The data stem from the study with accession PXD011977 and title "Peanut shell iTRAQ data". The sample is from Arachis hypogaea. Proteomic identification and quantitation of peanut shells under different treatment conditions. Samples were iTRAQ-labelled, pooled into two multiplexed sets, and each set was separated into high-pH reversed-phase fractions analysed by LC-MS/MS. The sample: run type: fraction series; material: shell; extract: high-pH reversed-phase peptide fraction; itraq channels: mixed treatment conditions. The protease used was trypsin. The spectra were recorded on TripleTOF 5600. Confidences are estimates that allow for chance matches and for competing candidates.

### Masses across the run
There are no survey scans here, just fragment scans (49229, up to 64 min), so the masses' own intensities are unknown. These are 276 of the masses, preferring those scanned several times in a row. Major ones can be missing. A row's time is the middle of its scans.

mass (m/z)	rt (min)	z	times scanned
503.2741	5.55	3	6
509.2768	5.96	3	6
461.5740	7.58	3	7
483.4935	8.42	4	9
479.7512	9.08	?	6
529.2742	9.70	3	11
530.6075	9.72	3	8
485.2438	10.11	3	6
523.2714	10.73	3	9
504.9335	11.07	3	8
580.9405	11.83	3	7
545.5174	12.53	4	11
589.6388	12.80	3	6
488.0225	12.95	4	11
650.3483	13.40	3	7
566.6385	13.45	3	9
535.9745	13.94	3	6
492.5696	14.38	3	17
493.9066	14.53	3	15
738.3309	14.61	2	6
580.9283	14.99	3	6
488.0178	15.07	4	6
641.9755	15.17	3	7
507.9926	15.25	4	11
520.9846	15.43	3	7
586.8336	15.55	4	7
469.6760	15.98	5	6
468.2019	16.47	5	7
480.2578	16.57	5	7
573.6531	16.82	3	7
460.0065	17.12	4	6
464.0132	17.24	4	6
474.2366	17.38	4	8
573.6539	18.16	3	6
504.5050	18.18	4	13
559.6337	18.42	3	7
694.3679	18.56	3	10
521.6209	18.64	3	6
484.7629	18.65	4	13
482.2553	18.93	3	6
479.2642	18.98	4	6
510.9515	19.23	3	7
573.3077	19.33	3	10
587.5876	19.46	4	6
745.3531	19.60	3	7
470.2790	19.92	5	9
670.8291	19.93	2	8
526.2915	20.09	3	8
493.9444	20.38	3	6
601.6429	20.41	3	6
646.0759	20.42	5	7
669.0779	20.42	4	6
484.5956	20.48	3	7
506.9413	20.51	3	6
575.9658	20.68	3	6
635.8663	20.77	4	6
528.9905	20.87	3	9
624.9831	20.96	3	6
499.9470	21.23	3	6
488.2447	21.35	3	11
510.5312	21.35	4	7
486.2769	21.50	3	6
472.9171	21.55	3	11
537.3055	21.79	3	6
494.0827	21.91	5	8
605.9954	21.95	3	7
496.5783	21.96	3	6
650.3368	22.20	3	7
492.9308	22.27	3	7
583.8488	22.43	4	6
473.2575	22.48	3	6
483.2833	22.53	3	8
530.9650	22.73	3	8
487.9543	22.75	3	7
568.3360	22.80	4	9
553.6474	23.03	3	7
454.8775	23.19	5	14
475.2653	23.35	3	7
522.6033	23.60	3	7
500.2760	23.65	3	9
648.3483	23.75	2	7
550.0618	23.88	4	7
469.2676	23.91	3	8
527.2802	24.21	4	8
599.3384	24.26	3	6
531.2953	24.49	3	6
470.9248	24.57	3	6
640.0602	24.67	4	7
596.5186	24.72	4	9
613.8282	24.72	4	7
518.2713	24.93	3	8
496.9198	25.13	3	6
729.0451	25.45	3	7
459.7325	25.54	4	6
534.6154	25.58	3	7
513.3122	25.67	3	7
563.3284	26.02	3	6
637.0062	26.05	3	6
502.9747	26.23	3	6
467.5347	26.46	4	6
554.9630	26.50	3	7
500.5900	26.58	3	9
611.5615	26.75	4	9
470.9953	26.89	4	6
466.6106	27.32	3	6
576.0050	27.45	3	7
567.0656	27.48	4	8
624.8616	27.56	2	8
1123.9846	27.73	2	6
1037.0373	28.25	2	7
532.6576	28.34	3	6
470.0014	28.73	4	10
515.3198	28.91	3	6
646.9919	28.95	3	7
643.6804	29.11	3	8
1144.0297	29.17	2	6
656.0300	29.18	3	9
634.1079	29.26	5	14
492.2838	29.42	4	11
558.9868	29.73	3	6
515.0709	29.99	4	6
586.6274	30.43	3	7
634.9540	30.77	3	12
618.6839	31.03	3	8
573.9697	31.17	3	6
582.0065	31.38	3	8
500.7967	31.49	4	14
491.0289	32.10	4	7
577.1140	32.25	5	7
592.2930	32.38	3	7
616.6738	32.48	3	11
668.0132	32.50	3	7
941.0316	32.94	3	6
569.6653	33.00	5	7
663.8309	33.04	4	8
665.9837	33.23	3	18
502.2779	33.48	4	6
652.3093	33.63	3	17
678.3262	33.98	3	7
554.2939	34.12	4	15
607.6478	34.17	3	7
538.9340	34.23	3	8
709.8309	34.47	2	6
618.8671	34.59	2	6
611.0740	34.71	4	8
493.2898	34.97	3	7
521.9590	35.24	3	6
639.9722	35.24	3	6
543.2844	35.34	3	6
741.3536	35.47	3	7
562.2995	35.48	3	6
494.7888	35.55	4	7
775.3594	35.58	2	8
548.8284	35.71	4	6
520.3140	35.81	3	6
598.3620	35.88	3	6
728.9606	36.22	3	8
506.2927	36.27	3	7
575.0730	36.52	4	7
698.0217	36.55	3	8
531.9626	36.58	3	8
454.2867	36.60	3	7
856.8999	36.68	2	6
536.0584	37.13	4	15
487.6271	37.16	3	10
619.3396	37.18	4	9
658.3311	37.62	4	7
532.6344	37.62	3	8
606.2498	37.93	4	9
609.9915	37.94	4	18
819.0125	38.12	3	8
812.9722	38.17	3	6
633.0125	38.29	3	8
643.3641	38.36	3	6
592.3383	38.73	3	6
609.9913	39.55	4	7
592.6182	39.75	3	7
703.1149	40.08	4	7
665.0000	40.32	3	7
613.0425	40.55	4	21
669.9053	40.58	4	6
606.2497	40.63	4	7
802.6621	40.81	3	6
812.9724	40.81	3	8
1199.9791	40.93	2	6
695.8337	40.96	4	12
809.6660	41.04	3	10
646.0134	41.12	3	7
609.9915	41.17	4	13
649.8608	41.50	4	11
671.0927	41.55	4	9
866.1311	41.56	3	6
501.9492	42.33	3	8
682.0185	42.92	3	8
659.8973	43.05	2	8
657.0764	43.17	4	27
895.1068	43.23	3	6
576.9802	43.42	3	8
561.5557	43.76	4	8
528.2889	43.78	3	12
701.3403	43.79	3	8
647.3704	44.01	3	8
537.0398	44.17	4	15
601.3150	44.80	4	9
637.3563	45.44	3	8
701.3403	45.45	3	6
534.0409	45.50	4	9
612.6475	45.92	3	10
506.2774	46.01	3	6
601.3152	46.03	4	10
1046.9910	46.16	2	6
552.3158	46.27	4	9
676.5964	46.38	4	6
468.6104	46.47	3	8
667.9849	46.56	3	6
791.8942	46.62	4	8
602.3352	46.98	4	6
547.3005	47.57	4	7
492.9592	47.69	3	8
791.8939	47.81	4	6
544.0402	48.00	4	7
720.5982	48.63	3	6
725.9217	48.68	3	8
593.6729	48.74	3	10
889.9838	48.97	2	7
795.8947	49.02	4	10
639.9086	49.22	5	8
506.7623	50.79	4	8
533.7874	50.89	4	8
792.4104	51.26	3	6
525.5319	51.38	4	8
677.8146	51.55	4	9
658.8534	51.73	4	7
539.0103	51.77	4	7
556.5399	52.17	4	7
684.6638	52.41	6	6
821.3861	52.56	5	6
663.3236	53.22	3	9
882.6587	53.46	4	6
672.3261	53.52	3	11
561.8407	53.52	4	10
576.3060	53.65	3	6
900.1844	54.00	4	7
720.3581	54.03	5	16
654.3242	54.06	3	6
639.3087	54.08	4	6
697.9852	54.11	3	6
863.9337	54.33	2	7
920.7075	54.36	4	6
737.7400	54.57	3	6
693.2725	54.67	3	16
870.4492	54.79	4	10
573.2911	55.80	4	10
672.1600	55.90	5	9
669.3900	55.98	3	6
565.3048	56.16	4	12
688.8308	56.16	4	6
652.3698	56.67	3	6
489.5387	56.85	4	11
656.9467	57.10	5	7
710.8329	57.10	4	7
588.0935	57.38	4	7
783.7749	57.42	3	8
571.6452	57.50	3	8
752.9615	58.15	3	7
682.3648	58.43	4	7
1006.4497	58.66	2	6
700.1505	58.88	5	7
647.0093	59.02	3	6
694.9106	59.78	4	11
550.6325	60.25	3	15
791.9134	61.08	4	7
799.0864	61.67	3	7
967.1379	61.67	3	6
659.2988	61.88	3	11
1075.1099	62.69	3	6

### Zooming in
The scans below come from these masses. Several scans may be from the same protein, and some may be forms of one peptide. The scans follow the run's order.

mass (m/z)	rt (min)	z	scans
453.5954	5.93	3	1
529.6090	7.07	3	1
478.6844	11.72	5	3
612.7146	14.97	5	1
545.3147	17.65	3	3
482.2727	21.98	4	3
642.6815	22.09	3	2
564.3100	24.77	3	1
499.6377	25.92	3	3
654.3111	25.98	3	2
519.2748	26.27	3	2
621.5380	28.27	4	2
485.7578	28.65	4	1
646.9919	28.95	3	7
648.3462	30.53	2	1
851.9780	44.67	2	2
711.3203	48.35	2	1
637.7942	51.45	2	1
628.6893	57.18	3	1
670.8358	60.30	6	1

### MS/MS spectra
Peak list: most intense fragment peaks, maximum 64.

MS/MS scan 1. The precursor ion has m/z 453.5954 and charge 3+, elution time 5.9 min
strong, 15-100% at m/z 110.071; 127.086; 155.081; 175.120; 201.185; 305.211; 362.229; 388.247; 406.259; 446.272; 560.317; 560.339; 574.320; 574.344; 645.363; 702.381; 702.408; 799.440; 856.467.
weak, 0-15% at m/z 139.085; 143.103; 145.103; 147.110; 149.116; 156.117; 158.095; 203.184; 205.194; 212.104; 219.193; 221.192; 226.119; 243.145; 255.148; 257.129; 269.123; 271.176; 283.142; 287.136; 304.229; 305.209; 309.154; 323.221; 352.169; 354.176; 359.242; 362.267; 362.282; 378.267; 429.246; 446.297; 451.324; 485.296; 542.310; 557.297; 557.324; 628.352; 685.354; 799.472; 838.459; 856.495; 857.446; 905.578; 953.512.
Fragment annotation: 175.120 (y1), 359.242 (y3), 446.272 (y4), 574.320 (y5), 645.363 (y6), 702.381 (y7), 799.440 (y8), 856.467 (y9), 953.512 (y10), 406.259 (b1), 560.339 (b3), 158.095 (y1-NH3), 271.176 (y2-NH3), 429.246 (y4-NH3), 557.297 (y5-NH3), 628.352 (y6-NH3), 685.354 (y7-NH3), 838.459 (y9-H2O), 485.296 (b2-H2O), 542.310 (b3-H2O), 378.267 (a1), 127.086 (internal-PG-CO), 155.081 (internal-PG), 212.104 (internal-GPG), 226.119 (internal-PGA), 269.123 (internal-AQS-H2O), 283.142 (internal-GPGA), 287.136 (internal-AQS), 309.154 (internal-PGPG), 354.176 (internal-PGAQ), 305.211 (cleaved tag)
Possible sequences:
#1 [iTRAQ8plex]-TPGPGAQSALR (prob. 99%)
Source protein: 40S ribosomal protein S14 (Ahy_A03g010432, A0A444YJM4)

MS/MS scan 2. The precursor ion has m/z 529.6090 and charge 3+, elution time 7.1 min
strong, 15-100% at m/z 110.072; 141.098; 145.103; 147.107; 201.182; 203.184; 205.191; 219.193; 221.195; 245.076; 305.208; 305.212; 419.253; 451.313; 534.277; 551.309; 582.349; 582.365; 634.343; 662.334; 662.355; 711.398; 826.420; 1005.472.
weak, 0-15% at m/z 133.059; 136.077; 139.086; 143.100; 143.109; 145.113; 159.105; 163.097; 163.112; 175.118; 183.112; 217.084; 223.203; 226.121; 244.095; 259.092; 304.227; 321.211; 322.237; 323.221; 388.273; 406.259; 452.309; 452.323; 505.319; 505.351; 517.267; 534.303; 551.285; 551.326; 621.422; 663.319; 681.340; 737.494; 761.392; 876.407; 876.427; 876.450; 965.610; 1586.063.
Fragment annotation: 451.313 (y1), 582.349 (y2), 711.398 (y3), 826.420 (y4), 419.253 (b1), 534.277 (b2), 662.334 (b3), 761.392 (b4), 876.427 (b5), 1005.472 (b6), 634.343 (a3), 305.208 (cleaved tag), 452.309 (y1 isotope), 452.323 (y1 isotope)
Possible sequences:
#1 [iTRAQ8plex]-NDQVDEMK[iTRAQ8plex] (prob. 99%)
Source protein: Single-stranded DNA binding protein Ssb-like OB fold domain-containing protein (Ahy_A03g011090, A0A445DPJ7)

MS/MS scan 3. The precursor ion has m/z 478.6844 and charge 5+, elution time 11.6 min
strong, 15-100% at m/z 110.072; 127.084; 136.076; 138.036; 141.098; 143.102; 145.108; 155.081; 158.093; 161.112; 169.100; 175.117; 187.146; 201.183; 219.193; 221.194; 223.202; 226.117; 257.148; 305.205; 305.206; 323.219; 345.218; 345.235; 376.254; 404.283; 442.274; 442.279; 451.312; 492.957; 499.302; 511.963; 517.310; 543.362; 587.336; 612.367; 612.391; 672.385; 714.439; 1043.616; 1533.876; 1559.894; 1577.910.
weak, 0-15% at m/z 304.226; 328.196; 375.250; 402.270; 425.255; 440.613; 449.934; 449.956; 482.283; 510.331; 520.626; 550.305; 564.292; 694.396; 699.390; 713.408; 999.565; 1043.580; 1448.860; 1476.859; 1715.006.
Fragment annotation: 175.117 (y1), 345.218 (y3), 442.279 (y4), 499.302 (y5), 612.391 (y6), 713.408 (y7), 404.283 (b1), 449.956 (b6 3+), 1476.859 (b7), 492.957 (b7 3+), 1577.910 (b8), 158.093 (y1-NH3), 328.196 (y3-NH3), 425.255 (y4-NH3), 482.283 (y5-NH3), 543.362 (b2-NH3), 672.385 (b3-NH3), 1559.894 (b8-H2O), 1448.860 (a7), 226.117 (internal-GPA)
Possible sequences:
#1 [iTRAQ8plex]-VREPK[iTRAQ8plex]EETVTLGPAVR (prob. 99%)
Source protein: 40S ribosomal protein S14 (Ahy_A03g010432, A0A444YJM4)

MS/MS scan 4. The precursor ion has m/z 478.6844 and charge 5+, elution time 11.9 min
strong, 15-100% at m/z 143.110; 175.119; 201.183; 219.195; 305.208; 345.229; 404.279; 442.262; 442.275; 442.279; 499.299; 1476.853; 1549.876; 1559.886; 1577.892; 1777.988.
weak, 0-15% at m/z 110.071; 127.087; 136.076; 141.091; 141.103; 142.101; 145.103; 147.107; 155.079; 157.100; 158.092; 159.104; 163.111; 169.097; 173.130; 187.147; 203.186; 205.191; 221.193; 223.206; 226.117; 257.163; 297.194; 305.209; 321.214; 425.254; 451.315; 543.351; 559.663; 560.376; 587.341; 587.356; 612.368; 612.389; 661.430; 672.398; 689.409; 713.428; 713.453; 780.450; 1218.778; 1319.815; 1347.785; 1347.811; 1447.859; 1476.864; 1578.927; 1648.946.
The same precursor as scan 3 and at about the same time. Recurring here: scan 3's b1, b7, b8, y1, y4, y5 and y6.
Fragment annotation: 175.119 (y1), 345.229 (y3), 442.279 (y4), 499.299 (y5), 612.389 (y6), 713.428 (y7), 404.279 (b1), 560.376 (b2), 689.409 (b3), 1218.778 (b5), 1347.811 (b6), 1476.864 (b7), 1577.892 (b8), 559.663 (b9 3+), 1777.988 (b10), 158.092 (y1-NH3), 257.163 (y2-NH3), 425.254 (y4-NH3), 543.351 (b2-NH3), 672.398 (b3-NH3), 1559.886 (b8-H2O), 780.450 (b8-H2O 2+), 661.430 (a3), 1319.815 (a6), 127.087 (internal-GP-CO), 141.103 (internal-PA-CO), 155.079 (internal-GP), 169.097 (internal-PA), 226.117 (internal-GPA), 305.209 (cleaved tag)
Possible sequences:
#1 [iTRAQ8plex]-VREPK[iTRAQ8plex]EETVTLGPAVR (prob. 99%)
Source protein: 40S ribosomal protein S14 (Ahy_A03g010432, A0A444YJM4)

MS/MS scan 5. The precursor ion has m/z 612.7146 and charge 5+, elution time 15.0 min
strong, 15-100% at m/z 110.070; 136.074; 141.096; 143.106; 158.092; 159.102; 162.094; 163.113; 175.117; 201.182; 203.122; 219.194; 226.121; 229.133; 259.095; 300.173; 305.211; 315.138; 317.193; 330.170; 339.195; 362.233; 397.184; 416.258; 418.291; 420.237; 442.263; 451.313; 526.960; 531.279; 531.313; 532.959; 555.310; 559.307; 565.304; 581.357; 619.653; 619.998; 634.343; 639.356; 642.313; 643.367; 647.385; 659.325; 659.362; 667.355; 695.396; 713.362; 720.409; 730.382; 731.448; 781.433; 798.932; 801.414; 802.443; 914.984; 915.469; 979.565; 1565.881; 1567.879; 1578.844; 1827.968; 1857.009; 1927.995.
Fragment annotation: 175.117 (y1), 317.193 (y3), 159.102 (y3 2+), 416.258 (y4), 531.279 (y5), 659.362 (y6), 330.170 (y6 2+), 730.382 (y7), 801.414 (y8), 647.385 (b6 2+), 798.932 (b9 2+), 532.959 (b9 3+), 565.304 (b10 3+), 1857.009 (b11), 619.653 (b11 3+), 1927.995 (b12), 643.367 (b12 3+), 158.092 (y1-NH3), 229.133 (y2-NH3), 300.173 (y3-NH3), 642.313 (y6-NH3), 713.362 (y7-NH3), 581.357 (b5-NH3 2+), 1578.844 (b9-H2O), 136.074 (Imm-Y), 305.211 (cleaved tag), 619.998 (b11 3+ isotope)
Possible sequences:
#1 [iTRAQ8plex]-VK[iTRAQ8plex]ADRDESSPYAAM[Oxidation]LAAQDVAAR (prob. 99%)
Source protein: 40S ribosomal protein S14 (Ahy_A03g010432, A0A444YJM4)

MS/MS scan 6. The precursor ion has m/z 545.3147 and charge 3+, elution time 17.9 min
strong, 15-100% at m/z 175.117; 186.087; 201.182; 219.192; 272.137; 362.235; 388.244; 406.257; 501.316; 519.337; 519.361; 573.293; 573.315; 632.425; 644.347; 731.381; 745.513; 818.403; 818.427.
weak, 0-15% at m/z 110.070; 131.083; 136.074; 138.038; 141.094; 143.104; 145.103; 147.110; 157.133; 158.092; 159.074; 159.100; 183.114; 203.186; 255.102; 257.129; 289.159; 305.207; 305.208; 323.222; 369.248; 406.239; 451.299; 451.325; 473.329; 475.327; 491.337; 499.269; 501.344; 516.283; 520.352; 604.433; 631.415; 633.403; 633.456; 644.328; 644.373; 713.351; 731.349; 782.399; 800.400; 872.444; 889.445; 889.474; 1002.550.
Fragment annotation: 175.117 (y1), 289.159 (y2), 388.244 (y3), 516.283 (y4), 573.315 (y5), 644.347 (y6), 731.381 (y7), 818.403 (y8), 889.445 (y9), 1002.550 (y10), 406.257 (b1), 519.337 (b2), 632.425 (b3), 745.513 (b4), 158.092 (y1-NH3), 272.137 (y2-NH3), 499.269 (y4-NH3), 713.351 (y7-H2O), 800.400 (y8-H2O), 872.444 (y9-NH3), 501.344 (b2-H2O), 491.337 (a2), 604.433 (a3), 131.083 (internal-AS-CO), 159.074 (internal-AS), 186.087 (internal-GQ), 305.208 (cleaved tag)
Possible sequences:
#1 [iTRAQ8plex]-TIILASSAGQVNR (prob. 99%)
Source protein: L-ascorbate oxidase (Ahy_A08g037718, A0A445BRK8)

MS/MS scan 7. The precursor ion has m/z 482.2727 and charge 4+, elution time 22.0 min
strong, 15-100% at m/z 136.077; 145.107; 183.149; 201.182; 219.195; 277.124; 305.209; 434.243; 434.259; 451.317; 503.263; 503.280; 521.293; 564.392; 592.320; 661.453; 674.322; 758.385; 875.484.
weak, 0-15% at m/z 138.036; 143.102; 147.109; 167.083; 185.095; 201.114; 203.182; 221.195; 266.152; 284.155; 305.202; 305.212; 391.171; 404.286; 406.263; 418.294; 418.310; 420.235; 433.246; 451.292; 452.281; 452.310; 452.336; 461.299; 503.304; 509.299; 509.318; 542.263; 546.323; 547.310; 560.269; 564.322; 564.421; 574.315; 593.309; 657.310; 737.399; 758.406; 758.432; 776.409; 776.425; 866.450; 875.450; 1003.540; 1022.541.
Fragment annotation: 451.317 (y1), 564.392 (y2), 661.453 (y3), 434.259 (b1), 521.293 (b2), 592.320 (b3), 776.409 (b5), 875.484 (b6), 1022.541 (b7), 503.280 (b2-H2O), 574.315 (b3-H2O), 758.406 (b5-H2O), 406.263 (a1), 564.322 (a3), 266.152 (internal-PSV-H2O), 284.155 (internal-PSV), 560.269 (internal-PSVFE), 674.322 (internal-PSVFEN), 305.212 (cleaved tag)
Possible sequences:
#1 [iTRAQ8plex]-ESAPSVFENPIK[iTRAQ8plex] (prob. 99%)
Source protein: Protein disulfide-isomerase (Ahy_A08g039303, A0A445BVW9)

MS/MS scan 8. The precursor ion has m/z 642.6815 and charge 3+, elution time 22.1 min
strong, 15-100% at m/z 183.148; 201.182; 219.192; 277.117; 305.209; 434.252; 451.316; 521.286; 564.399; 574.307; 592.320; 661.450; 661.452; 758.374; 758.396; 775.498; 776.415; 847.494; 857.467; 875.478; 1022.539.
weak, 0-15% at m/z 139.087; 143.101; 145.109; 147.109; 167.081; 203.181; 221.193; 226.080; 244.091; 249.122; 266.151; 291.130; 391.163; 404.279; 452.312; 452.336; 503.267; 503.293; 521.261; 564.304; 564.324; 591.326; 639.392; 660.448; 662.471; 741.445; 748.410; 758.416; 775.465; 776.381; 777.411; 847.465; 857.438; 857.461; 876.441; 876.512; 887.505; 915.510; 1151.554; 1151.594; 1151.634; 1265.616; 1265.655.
The same neutral mass as scan 7, in a different charge state and at about the same time. The peaks in common include that scan's b2, b3, b5, b6, b7, y1, y2 and y3.
Fragment annotation: 451.316 (y1), 564.399 (y2), 661.452 (y3), 775.498 (y4), 434.252 (b1), 521.286 (b2), 592.320 (b3), 776.415 (b5), 875.478 (b6), 1022.539 (b7), 1151.594 (b8), 1265.616 (b9), 887.505 (y5-NH3), 503.267 (b2-H2O), 574.307 (b3-H2O), 758.396 (b5-H2O), 857.467 (b6-H2O), 564.324 (a3), 748.410 (a5), 226.080 (internal-EN-H2O), 244.091 (internal-EN), 249.122 (internal-FE-CO), 277.117 (internal-FE), 391.163 (internal-FEN), 305.209 (cleaved tag), 452.312 (y1 isotope), 777.411 (b5 isotope)
Possible sequences:
#1 [iTRAQ8plex]-ESAPSVFENPIK[iTRAQ8plex] (prob. 99%)
Source protein: Protein disulfide-isomerase (Ahy_A08g039303, A0A445BVW9)

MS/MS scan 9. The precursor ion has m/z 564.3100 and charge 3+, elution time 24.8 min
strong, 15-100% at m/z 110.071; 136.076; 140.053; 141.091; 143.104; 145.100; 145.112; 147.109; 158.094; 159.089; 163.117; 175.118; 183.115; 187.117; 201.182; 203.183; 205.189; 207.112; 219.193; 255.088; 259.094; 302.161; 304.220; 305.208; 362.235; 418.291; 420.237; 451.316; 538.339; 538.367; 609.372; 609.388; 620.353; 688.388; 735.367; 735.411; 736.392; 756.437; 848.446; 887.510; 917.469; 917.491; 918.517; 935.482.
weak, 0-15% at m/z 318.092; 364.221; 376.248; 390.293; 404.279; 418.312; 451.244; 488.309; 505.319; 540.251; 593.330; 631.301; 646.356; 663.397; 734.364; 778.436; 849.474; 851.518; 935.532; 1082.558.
Fragment annotation: 451.316 (y1), 538.339 (y2), 609.388 (y3), 305.208 (y3 2+), 756.437 (y4), 418.291 (b1), 505.319 (b2), 620.353 (b3), 735.367 (b4), 848.446 (b5), 935.482 (b6), 1082.558 (b7), 917.491 (b6-H2O), 390.293 (a1), 318.092 (internal-SDD)
Possible sequences:
#1 [iTRAQ8plex]-ISDDLSFASK[iTRAQ8plex] (prob. 99%)
Source protein: Nicastrin (Ahy_A03g011286, A0A445DQA6)

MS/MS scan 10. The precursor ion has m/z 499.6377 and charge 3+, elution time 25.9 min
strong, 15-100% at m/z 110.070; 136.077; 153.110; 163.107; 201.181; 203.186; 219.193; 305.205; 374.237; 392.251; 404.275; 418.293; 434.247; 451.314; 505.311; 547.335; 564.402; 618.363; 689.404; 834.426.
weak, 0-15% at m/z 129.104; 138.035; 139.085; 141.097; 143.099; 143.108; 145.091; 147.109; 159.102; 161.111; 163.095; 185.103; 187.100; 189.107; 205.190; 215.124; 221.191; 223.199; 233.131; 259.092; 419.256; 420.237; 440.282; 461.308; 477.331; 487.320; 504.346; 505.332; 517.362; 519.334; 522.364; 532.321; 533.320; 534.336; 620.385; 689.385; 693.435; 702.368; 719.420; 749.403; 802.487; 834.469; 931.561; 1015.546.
Fragment annotation: 451.314 (y1), 564.402 (y2), 693.435 (y3), 532.321 (y6 2+), 434.247 (b1), 547.335 (b2), 618.363 (b3), 519.334 (a2), 305.205 (cleaved tag)
Possible sequences:
#1 [iTRAQ8plex]-ELAWELK[iTRAQ8plex] (prob. 75%)
#2 [iTRAQ8plex]-VLWTELK[iTRAQ8plex] (prob. 15%)
Source protein: Exocyst subunit Exo70 family protein (Ahy_A07g032548, A0A445C746), if the peptide is right

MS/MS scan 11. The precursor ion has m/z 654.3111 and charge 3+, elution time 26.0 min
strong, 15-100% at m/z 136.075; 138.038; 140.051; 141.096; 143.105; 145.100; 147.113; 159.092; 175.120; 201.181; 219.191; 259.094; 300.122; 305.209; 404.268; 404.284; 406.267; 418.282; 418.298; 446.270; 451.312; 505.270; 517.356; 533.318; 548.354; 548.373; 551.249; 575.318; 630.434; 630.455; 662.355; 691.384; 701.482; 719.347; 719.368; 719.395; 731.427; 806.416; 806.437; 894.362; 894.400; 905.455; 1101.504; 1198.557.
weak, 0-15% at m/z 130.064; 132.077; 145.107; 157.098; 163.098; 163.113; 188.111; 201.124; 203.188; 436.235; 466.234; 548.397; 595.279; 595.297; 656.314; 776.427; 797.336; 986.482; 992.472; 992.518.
Fragment annotation: 175.120 (y1), 446.270 (y4), 575.318 (y5), 662.355 (y6), 719.368 (y7), 905.455 (y8), 992.472 (y9), 418.298 (b1), 533.318 (b2), 691.384 (b4), 806.416 (b5), 136.075 (Imm-Y), 159.092 (Imm-W), 305.209 (cleaved tag)
Possible sequences:
#1 [iTRAQ8plex]-LDTGN[Deamidated]YSWGSEAVTR (prob. 95%)
Source protein: 40S ribosomal protein S8 (Ahy_A02g009999, A0A445EIR2)

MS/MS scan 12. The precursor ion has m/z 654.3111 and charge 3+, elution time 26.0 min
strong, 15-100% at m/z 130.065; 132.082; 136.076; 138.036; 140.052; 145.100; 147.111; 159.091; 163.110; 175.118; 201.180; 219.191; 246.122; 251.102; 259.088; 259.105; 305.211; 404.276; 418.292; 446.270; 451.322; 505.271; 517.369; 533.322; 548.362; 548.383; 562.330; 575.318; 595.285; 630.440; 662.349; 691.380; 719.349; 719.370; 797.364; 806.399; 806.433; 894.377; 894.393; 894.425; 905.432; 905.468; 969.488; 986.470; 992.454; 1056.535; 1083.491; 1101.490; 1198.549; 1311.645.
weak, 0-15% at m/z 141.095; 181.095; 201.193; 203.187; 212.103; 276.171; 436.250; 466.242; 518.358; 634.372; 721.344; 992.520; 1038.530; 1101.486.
The same precursor as scan 11 and at about the same time. Shared peaks include that scan's b4, b5, y1, y4, y5, y6, y7 and y9.
Fragment annotation: 175.118 (y1), 276.171 (y2), 446.270 (y4), 575.318 (y5), 662.349 (y6), 719.370 (y7), 905.432 (y8), 992.454 (y9), 418.292 (b1), 533.322 (b2), 634.372 (b3), 691.380 (b4), 806.433 (b5), 969.488 (b6), 1056.535 (b7), 1038.530 (b7-H2O), 136.076 (Imm-Y), 159.091 (Imm-W), 305.211 (cleaved tag)
Possible sequences:
#1 [iTRAQ8plex]-LDTGN[Deamidated]YSWGSEAVTR (prob. 98%)
Source protein: 40S ribosomal protein S8 (Ahy_A02g009999, A0A445EIR2)

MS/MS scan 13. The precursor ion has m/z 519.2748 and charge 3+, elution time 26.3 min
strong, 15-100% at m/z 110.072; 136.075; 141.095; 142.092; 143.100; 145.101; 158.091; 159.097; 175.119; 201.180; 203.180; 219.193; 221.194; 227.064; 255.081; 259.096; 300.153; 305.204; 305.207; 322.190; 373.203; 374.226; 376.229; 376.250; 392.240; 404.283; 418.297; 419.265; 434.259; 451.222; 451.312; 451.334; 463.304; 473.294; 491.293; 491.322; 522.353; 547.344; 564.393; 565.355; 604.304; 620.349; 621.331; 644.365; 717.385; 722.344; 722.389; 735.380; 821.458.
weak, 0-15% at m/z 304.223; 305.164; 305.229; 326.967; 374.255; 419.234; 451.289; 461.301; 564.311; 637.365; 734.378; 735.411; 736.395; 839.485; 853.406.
Fragment annotation: 175.119 (y1), 322.190 (y2), 451.222 (y3), 564.311 (y4), 621.331 (y5), 722.389 (y6), 821.458 (y7), 392.240 (b1), 491.322 (b2), 620.349 (b3), 735.380 (b4), 158.091 (y1-NH3), 305.164 (y2-NH3), 604.304 (y5-NH3), 473.294 (b2-H2O), 717.385 (b4-H2O), 463.304 (a2), 300.153 (internal-GIE), 305.207 (cleaved tag), 736.395 (b4 isotope)
Possible sequences:
#1 [iTRAQ8plex]-SVEDVTGIEFR (prob. 99%)
Source protein: Apoptosis inhibitor 5 (Ahy_A03g011478, A0A445DQT5)

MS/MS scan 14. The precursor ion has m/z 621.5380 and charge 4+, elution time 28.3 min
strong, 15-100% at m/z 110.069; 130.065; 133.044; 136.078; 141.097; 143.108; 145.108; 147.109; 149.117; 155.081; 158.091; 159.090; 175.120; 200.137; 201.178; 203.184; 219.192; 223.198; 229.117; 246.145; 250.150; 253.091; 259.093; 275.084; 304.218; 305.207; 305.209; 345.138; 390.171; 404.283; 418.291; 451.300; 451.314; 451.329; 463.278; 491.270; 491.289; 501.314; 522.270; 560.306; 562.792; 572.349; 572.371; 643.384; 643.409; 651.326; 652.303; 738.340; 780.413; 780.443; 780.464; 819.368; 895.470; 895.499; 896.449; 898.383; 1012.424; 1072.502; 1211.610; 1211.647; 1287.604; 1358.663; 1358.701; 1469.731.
Fragment annotation: 175.120 (y1), 501.314 (y5), 572.349 (y6), 643.384 (y7), 780.443 (y8), 895.470 (y9), 562.792 (y11 2+), 1211.610 (y12), 1358.663 (y13), 491.289 (b1), 651.326 (b2), 738.340 (b3), 898.383 (b4), 1012.424 (b5), 158.091 (y1-NH3), 345.138 (internal-TQD), 110.069 (Imm-H), 133.044 (Imm-C(cam)), 159.090 (Imm-W), 305.209 (cleaved tag)
Possible sequences:
#1 [iTRAQ8plex]-WC[Carbamidomethyl]SC[Carbamidomethyl]NIFSTQDHAAAAIAR (prob. 99%)
Source protein: Adenosylhomocysteinase (Ahy_B03g061767, A0A444ZRU7)

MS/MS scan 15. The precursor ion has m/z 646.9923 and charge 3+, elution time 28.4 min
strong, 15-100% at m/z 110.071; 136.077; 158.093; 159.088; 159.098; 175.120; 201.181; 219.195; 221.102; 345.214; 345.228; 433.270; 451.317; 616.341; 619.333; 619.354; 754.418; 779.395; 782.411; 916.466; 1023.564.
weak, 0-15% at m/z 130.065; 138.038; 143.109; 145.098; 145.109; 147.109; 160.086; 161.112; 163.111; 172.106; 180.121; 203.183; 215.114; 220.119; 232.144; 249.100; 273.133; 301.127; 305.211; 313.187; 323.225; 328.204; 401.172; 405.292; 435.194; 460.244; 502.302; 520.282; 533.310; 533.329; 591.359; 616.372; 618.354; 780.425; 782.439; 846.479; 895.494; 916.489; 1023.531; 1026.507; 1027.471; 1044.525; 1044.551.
Fragment annotation: 175.120 (y1), 232.144 (y2), 345.228 (y3), 460.244 (y4), 616.341 (y6), 779.395 (y7), 916.466 (y8), 1044.525 (y9), 433.270 (b1), 619.354 (b2), 782.411 (b3), 895.494 (b4), 1023.564 (b5), 158.093 (y1-NH3), 215.114 (y2-NH3), 328.204 (y3-NH3), 1026.507 (y9-H2O), 1027.471 (y9-NH3), 405.292 (a1), 591.359 (a2), 754.418 (a3), 273.133 (internal-HY-CO), 301.127 (internal-HY), 435.194 (internal-YGVD), 110.071 (Imm-H), 136.077 (Imm-Y), 305.211 (cleaved tag)
Possible sequences:
#1 [iTRAQ8plex]-QWYLQHYGVDIGR (prob. 99%)
Source protein: 40S ribosomal protein S8 (Ahy_A02g009999, A0A445EIR2)

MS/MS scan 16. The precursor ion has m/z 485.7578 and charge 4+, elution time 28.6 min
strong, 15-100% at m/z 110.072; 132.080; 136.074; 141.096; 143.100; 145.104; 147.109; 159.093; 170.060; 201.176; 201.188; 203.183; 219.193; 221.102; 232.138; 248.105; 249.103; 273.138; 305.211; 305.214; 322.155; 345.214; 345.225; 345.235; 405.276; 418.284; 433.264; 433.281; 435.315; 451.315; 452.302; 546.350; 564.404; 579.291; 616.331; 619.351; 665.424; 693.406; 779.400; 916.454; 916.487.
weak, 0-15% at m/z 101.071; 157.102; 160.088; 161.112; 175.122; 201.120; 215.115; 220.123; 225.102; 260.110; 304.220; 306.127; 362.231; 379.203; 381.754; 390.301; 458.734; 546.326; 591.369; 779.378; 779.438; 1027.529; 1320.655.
Fragment annotation: 175.122 (y1), 232.138 (y2), 345.225 (y3), 616.331 (y6), 779.400 (y7), 916.454 (y8), 458.734 (y8 2+), 579.291 (y10 2+), 1320.655 (y11), 433.264 (b1), 619.351 (b2), 215.115 (y2-NH3), 1027.529 (y9-NH3), 405.276 (a1), 591.369 (a2), 379.203 (internal-LQH), 101.071 (Imm-Q), 110.072 (Imm-H), 136.074 (Imm-Y), 159.093 (Imm-W), 305.211 (cleaved tag)
Possible sequences:
#1 [iTRAQ8plex]-QWYLQHYGVDIGR picked at isotope +1 (prob. 98%)
Source protein: 40S ribosomal protein S8 (Ahy_A02g009999, A0A445EIR2)

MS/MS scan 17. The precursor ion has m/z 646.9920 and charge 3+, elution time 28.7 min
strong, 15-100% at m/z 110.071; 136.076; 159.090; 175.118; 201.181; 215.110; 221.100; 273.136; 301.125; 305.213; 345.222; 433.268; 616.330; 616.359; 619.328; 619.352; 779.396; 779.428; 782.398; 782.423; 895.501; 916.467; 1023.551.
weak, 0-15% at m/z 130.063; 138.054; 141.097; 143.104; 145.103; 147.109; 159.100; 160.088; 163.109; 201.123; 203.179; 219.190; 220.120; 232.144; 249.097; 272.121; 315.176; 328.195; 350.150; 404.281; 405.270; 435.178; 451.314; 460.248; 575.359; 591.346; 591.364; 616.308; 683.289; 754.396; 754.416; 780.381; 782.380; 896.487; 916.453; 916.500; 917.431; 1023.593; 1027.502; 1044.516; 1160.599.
The same precursor as scan 15 and at about the same time. The peaks in common include scan 15's y1, y2, y3, y4, y6, y7, y8 and y9.
Fragment annotation: 175.118 (y1), 232.144 (y2), 345.222 (y3), 460.248 (y4), 616.330 (y6), 779.396 (y7), 916.467 (y8), 1044.516 (y9), 433.268 (b1), 619.352 (b2), 782.423 (b3), 895.501 (b4), 1023.551 (b5), 1160.599 (b6), 215.110 (y2-NH3), 328.195 (y3-NH3), 1027.502 (y9-NH3), 405.270 (a1), 591.364 (a2), 754.416 (a3), 272.121 (internal-GVD), 273.136 (internal-HY-CO), 301.125 (internal-HY), 350.150 (internal-WY), 110.071 (Imm-H), 136.076 (Imm-Y), 159.090 (Imm-W), 305.213 (cleaved tag)
Possible sequences:
#1 [iTRAQ8plex]-QWYLQHYGVDIGR (prob. 99%)
Source protein: 40S ribosomal protein S8 (Ahy_A02g009999, A0A445EIR2)

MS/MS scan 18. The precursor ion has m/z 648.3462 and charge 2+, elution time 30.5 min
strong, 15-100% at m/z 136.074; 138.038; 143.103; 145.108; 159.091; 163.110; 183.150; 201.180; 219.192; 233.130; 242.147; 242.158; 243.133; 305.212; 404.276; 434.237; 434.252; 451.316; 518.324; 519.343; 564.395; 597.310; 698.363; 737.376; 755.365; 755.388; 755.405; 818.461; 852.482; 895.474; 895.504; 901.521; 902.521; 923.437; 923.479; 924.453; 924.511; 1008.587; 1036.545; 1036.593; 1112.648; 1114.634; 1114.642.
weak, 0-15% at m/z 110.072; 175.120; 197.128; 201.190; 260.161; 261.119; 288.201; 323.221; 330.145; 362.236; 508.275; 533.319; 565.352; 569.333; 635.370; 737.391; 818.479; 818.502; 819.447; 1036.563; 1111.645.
Fragment annotation: 260.161 (y2), 434.252 (b1), 597.310 (b2), 698.363 (b3), 755.388 (b4), 923.479 (b6), 1036.563 (b7), 242.147 (y2-H2O), 243.133 (y2-NH3), 737.376 (b4-H2O), 569.333 (a2), 895.474 (a6), 136.074 (Imm-Y), 305.212 (cleaved tag)
Possible sequences:
#1 [iTRAQ8plex]-EYTGPAIQL (prob. 99%)
Source protein: cysteine dioxygenase (Ahy_A10g047949, A0A445B414)

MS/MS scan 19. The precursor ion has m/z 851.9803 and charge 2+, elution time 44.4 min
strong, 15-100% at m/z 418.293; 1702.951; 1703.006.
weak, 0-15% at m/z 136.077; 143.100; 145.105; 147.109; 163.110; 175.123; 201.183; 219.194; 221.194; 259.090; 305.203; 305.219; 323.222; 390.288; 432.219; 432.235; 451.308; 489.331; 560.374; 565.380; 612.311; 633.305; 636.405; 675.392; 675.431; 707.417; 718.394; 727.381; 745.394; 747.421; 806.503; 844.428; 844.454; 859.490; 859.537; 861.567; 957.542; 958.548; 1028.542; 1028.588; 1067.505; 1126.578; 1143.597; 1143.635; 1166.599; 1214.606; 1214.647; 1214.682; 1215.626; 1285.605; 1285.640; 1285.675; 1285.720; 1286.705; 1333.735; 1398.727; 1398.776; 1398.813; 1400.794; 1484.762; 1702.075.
Fragment annotation: 175.123 (y1), 432.219 (y4), 745.394 (y7), 844.454 (y8), 957.542 (y9), 1028.588 (y10), 1143.597 (y11), 1214.647 (y12), 1285.675 (y13), 418.293 (b1), 489.331 (b2), 560.374 (b3), 675.392 (b4), 859.537 (b6), 727.381 (y7-H2O), 1126.578 (y11-NH3), 390.288 (a1), 1702.951 (precursor), 305.219 (cleaved tag)
Possible sequences:
#1 [iTRAQ8plex]-LAADAIVLAEGAER (prob. 99%)
Source protein: Ubiquitin carboxyl-terminal hydrolase (Ahy_B08g092859, A0A444Y4Z0)

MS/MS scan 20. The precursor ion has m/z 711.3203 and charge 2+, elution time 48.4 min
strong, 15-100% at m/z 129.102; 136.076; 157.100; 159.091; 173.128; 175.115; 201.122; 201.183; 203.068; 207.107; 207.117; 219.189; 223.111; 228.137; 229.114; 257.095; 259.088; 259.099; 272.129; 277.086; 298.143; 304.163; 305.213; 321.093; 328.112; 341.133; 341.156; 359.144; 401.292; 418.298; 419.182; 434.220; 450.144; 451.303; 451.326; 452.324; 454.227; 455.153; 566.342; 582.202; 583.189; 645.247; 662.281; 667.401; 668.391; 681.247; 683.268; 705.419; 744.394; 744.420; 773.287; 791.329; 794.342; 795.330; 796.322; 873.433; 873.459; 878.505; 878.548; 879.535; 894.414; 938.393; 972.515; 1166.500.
Fragment annotation: 175.115 (y1), 401.292 (y3), 744.420 (y6), 873.459 (y7), 972.515 (y8), 321.093 (b2), 450.144 (b3), 257.095 (b2-CH4SO)
Possible sequences:
#1 [Acetyl]-MM[Oxidation]EVEPMDLLR (prob. 65%)
#2 [Acetyl]-M[Oxidation]MEVEPMDLLR (prob. 25%)
Source protein: Ubiquitin carboxyl-terminal hydrolase (Ahy_B08g092859, A0A444Y4Z0)

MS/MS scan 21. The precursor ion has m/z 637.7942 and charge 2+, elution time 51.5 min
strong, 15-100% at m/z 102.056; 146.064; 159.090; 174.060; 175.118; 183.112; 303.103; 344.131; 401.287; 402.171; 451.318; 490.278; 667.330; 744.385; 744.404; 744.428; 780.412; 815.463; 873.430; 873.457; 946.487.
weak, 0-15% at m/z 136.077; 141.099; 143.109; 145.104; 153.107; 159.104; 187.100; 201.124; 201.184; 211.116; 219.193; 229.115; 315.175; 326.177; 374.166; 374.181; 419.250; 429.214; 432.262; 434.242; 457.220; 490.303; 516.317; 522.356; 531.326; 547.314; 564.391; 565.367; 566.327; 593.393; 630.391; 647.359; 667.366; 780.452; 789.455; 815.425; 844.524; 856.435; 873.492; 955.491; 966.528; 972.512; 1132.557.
Fragment annotation: 175.118 (y1), 401.287 (y3), 516.317 (y4), 647.359 (y5), 744.404 (y6), 873.457 (y7), 972.512 (y8), 174.060 (b1), 303.103 (b2), 402.171 (b3), 315.175 (y5-H2O 2+), 856.435 (y7-NH3), 955.491 (y8-NH3), 146.064 (a1), 374.181 (a3), 326.177 (internal-VEP), 344.131 (internal-PMD), 457.220 (internal-VEPM), 102.056 (Imm-E)
Possible sequences:
#1 [Acetyl]-MEVEPMDLLR (prob. 99%)
Source protein: Ubiquitin carboxyl-terminal hydrolase (Ahy_B08g092859, A0A444Y4Z0)

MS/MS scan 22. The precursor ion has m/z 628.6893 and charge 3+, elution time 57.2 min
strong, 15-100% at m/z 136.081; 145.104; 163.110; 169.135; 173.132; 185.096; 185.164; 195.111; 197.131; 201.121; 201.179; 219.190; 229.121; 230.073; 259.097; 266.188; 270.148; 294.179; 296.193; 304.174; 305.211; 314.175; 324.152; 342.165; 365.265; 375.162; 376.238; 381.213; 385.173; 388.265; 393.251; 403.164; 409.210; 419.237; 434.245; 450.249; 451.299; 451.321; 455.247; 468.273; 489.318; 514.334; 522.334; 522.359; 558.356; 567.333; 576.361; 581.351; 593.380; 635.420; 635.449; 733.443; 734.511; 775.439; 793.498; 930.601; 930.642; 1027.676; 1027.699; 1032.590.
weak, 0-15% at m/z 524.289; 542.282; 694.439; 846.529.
Fragment annotation: 450.249 (y3), 733.443 (y6), 846.529 (y7), 1032.590 (y9), 576.361 (b3), 304.174 (y2-H2O), 558.356 (b3-H2O), 305.211 (cleaved tag)
Possible sequences:
#1 [iTRAQ8plex]-AISYLGELGLLQFR (prob. 90%)
Source protein: V-type proton ATPase subunit a (Ahy_B08g094131, A0A444Y817)

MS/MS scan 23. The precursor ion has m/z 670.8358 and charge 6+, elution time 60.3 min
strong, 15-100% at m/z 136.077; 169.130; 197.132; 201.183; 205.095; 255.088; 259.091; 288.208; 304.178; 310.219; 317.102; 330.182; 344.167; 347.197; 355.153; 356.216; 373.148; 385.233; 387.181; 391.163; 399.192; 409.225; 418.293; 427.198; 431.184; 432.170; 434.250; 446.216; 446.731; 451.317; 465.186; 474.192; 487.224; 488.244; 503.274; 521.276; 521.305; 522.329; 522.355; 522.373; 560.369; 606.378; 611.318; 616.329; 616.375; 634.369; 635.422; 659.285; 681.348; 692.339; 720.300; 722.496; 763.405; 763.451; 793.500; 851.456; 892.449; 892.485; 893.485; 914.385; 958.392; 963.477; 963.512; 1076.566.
Fragment annotation: 451.317 (y1), 522.355 (y2), 635.422 (y3), 793.500 (y5), 434.250 (b1), 521.276 (b2), 634.369 (b3), 763.405 (b4), 892.449 (b5), 963.477 (b6), 1076.566 (b7), 503.274 (b2-H2O), 616.375 (b3-H2O), 606.378 (a3), 391.163 (internal-FGAD)
Possible sequences:
#1 [iTRAQ8plex]-ESIEEALFGADMVFVTAGMGGGTGTGGAPVIASIAK[iTRAQ8plex] (prob. 90%)
Source protein: Uncharacterized protein (Ahy_A02g005616, A0A445E7R6)

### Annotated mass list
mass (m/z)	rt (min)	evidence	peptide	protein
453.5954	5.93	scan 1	[iTRAQ8plex]-TPGPGAQSALR	40S ribosomal protein S14 (A0A444YJM4)
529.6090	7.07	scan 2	[iTRAQ8plex]-NDQVDEMK[iTRAQ8plex]	Single-stranded DNA binding protein Ssb-like OB fold domain-containing protein (A0A445DPJ7)
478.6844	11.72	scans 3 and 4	[iTRAQ8plex]-VREPK[iTRAQ8plex]EETVTLGPAVR	40S ribosomal protein S14 (A0A444YJM4)
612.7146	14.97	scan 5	[iTRAQ8plex]-VK[iTRAQ8plex]ADRDESSPYAAM[Oxidation]LAAQDVAAR	40S ribosomal protein S14 (A0A444YJM4)
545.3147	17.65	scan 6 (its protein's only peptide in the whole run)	[iTRAQ8plex]-TIILASSAGQVNR	L-ascorbate oxidase (A0A445BRK8) (rests on one peptide)
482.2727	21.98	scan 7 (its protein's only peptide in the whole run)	[iTRAQ8plex]-ESAPSVFENPIK[iTRAQ8plex]	Protein disulfide-isomerase (A0A445BVW9) (rests on one peptide)
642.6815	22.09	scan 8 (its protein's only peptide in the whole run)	[iTRAQ8plex]-ESAPSVFENPIK[iTRAQ8plex]	Protein disulfide-isomerase (A0A445BVW9) (rests on one peptide)
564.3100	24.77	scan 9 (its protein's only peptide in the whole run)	[iTRAQ8plex]-ISDDLSFASK[iTRAQ8plex]	Nicastrin (A0A445DQA6) (rests on one peptide)
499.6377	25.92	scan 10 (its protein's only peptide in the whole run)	[iTRAQ8plex]-ELAWELK[iTRAQ8plex] (uncertain)	Exocyst subunit Exo70 family protein (A0A445C746), if the peptide is right (rests on one peptide)
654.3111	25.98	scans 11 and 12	[iTRAQ8plex]-LDTGN[Deamidated]YSWGSEAVTR	40S ribosomal protein S8 (A0A445EIR2)
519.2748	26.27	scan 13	[iTRAQ8plex]-SVEDVTGIEFR	Apoptosis inhibitor 5 (A0A445DQT5)
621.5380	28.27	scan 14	[iTRAQ8plex]-WC[Carbamidomethyl]SC[Carbamidomethyl]NIFSTQDHAAAAIAR	Adenosylhomocysteinase (A0A444ZRU7)
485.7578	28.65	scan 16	[iTRAQ8plex]-QWYLQHYGVDIGR picked at isotope +1	40S ribosomal protein S8 (A0A445EIR2)
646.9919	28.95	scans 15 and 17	[iTRAQ8plex]-QWYLQHYGVDIGR	40S ribosomal protein S8 (A0A445EIR2)
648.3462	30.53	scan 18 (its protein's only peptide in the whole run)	[iTRAQ8plex]-EYTGPAIQL	cysteine dioxygenase (A0A445B414) (rests on one peptide)
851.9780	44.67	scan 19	[iTRAQ8plex]-LAADAIVLAEGAER	Ubiquitin carboxyl-terminal hydrolase (A0A444Y4Z0)
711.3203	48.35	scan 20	[Acetyl]-MM[Oxidation]EVEPMDLLR (site uncertain)	Ubiquitin carboxyl-terminal hydrolase (A0A444Y4Z0)
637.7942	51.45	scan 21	[Acetyl]-MEVEPMDLLR	Ubiquitin carboxyl-terminal hydrolase (A0A444Y4Z0)
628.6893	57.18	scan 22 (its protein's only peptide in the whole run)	[iTRAQ8plex]-AISYLGELGLLQFR	V-type proton ATPase subunit a (A0A444Y817) (rests on one peptide)
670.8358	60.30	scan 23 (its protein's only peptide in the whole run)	[iTRAQ8plex]-ESIEEALFGADMVFVTAGMGGGTGTGGAPVIASIAK[iTRAQ8plex]	Uncharacterized protein (A0A445E7R6) (rests on one peptide)

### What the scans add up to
- Scans 1, 3, 4 and 5: 3 peptides of 40S ribosomal protein S14 (Ahy_A03g010432, A0A444YJM4). These scans cover residues 6-21, 61-83 and 106-116 of its 150 residues.
- Scans 11, 12, 15, 16 and 17: 2 peptides of 40S ribosomal protein S8 (Ahy_A02g009999, A0A445EIR2). These scans cover residues 61-75 and 112-124 of its 227 residues.
- Scans 19, 20 and 21: 3 peptides of Ubiquitin carboxyl-terminal hydrolase (Ahy_B08g092859, A0A444Y4Z0). These scans cover residues 1-11 and 136-149 of its 810 residues.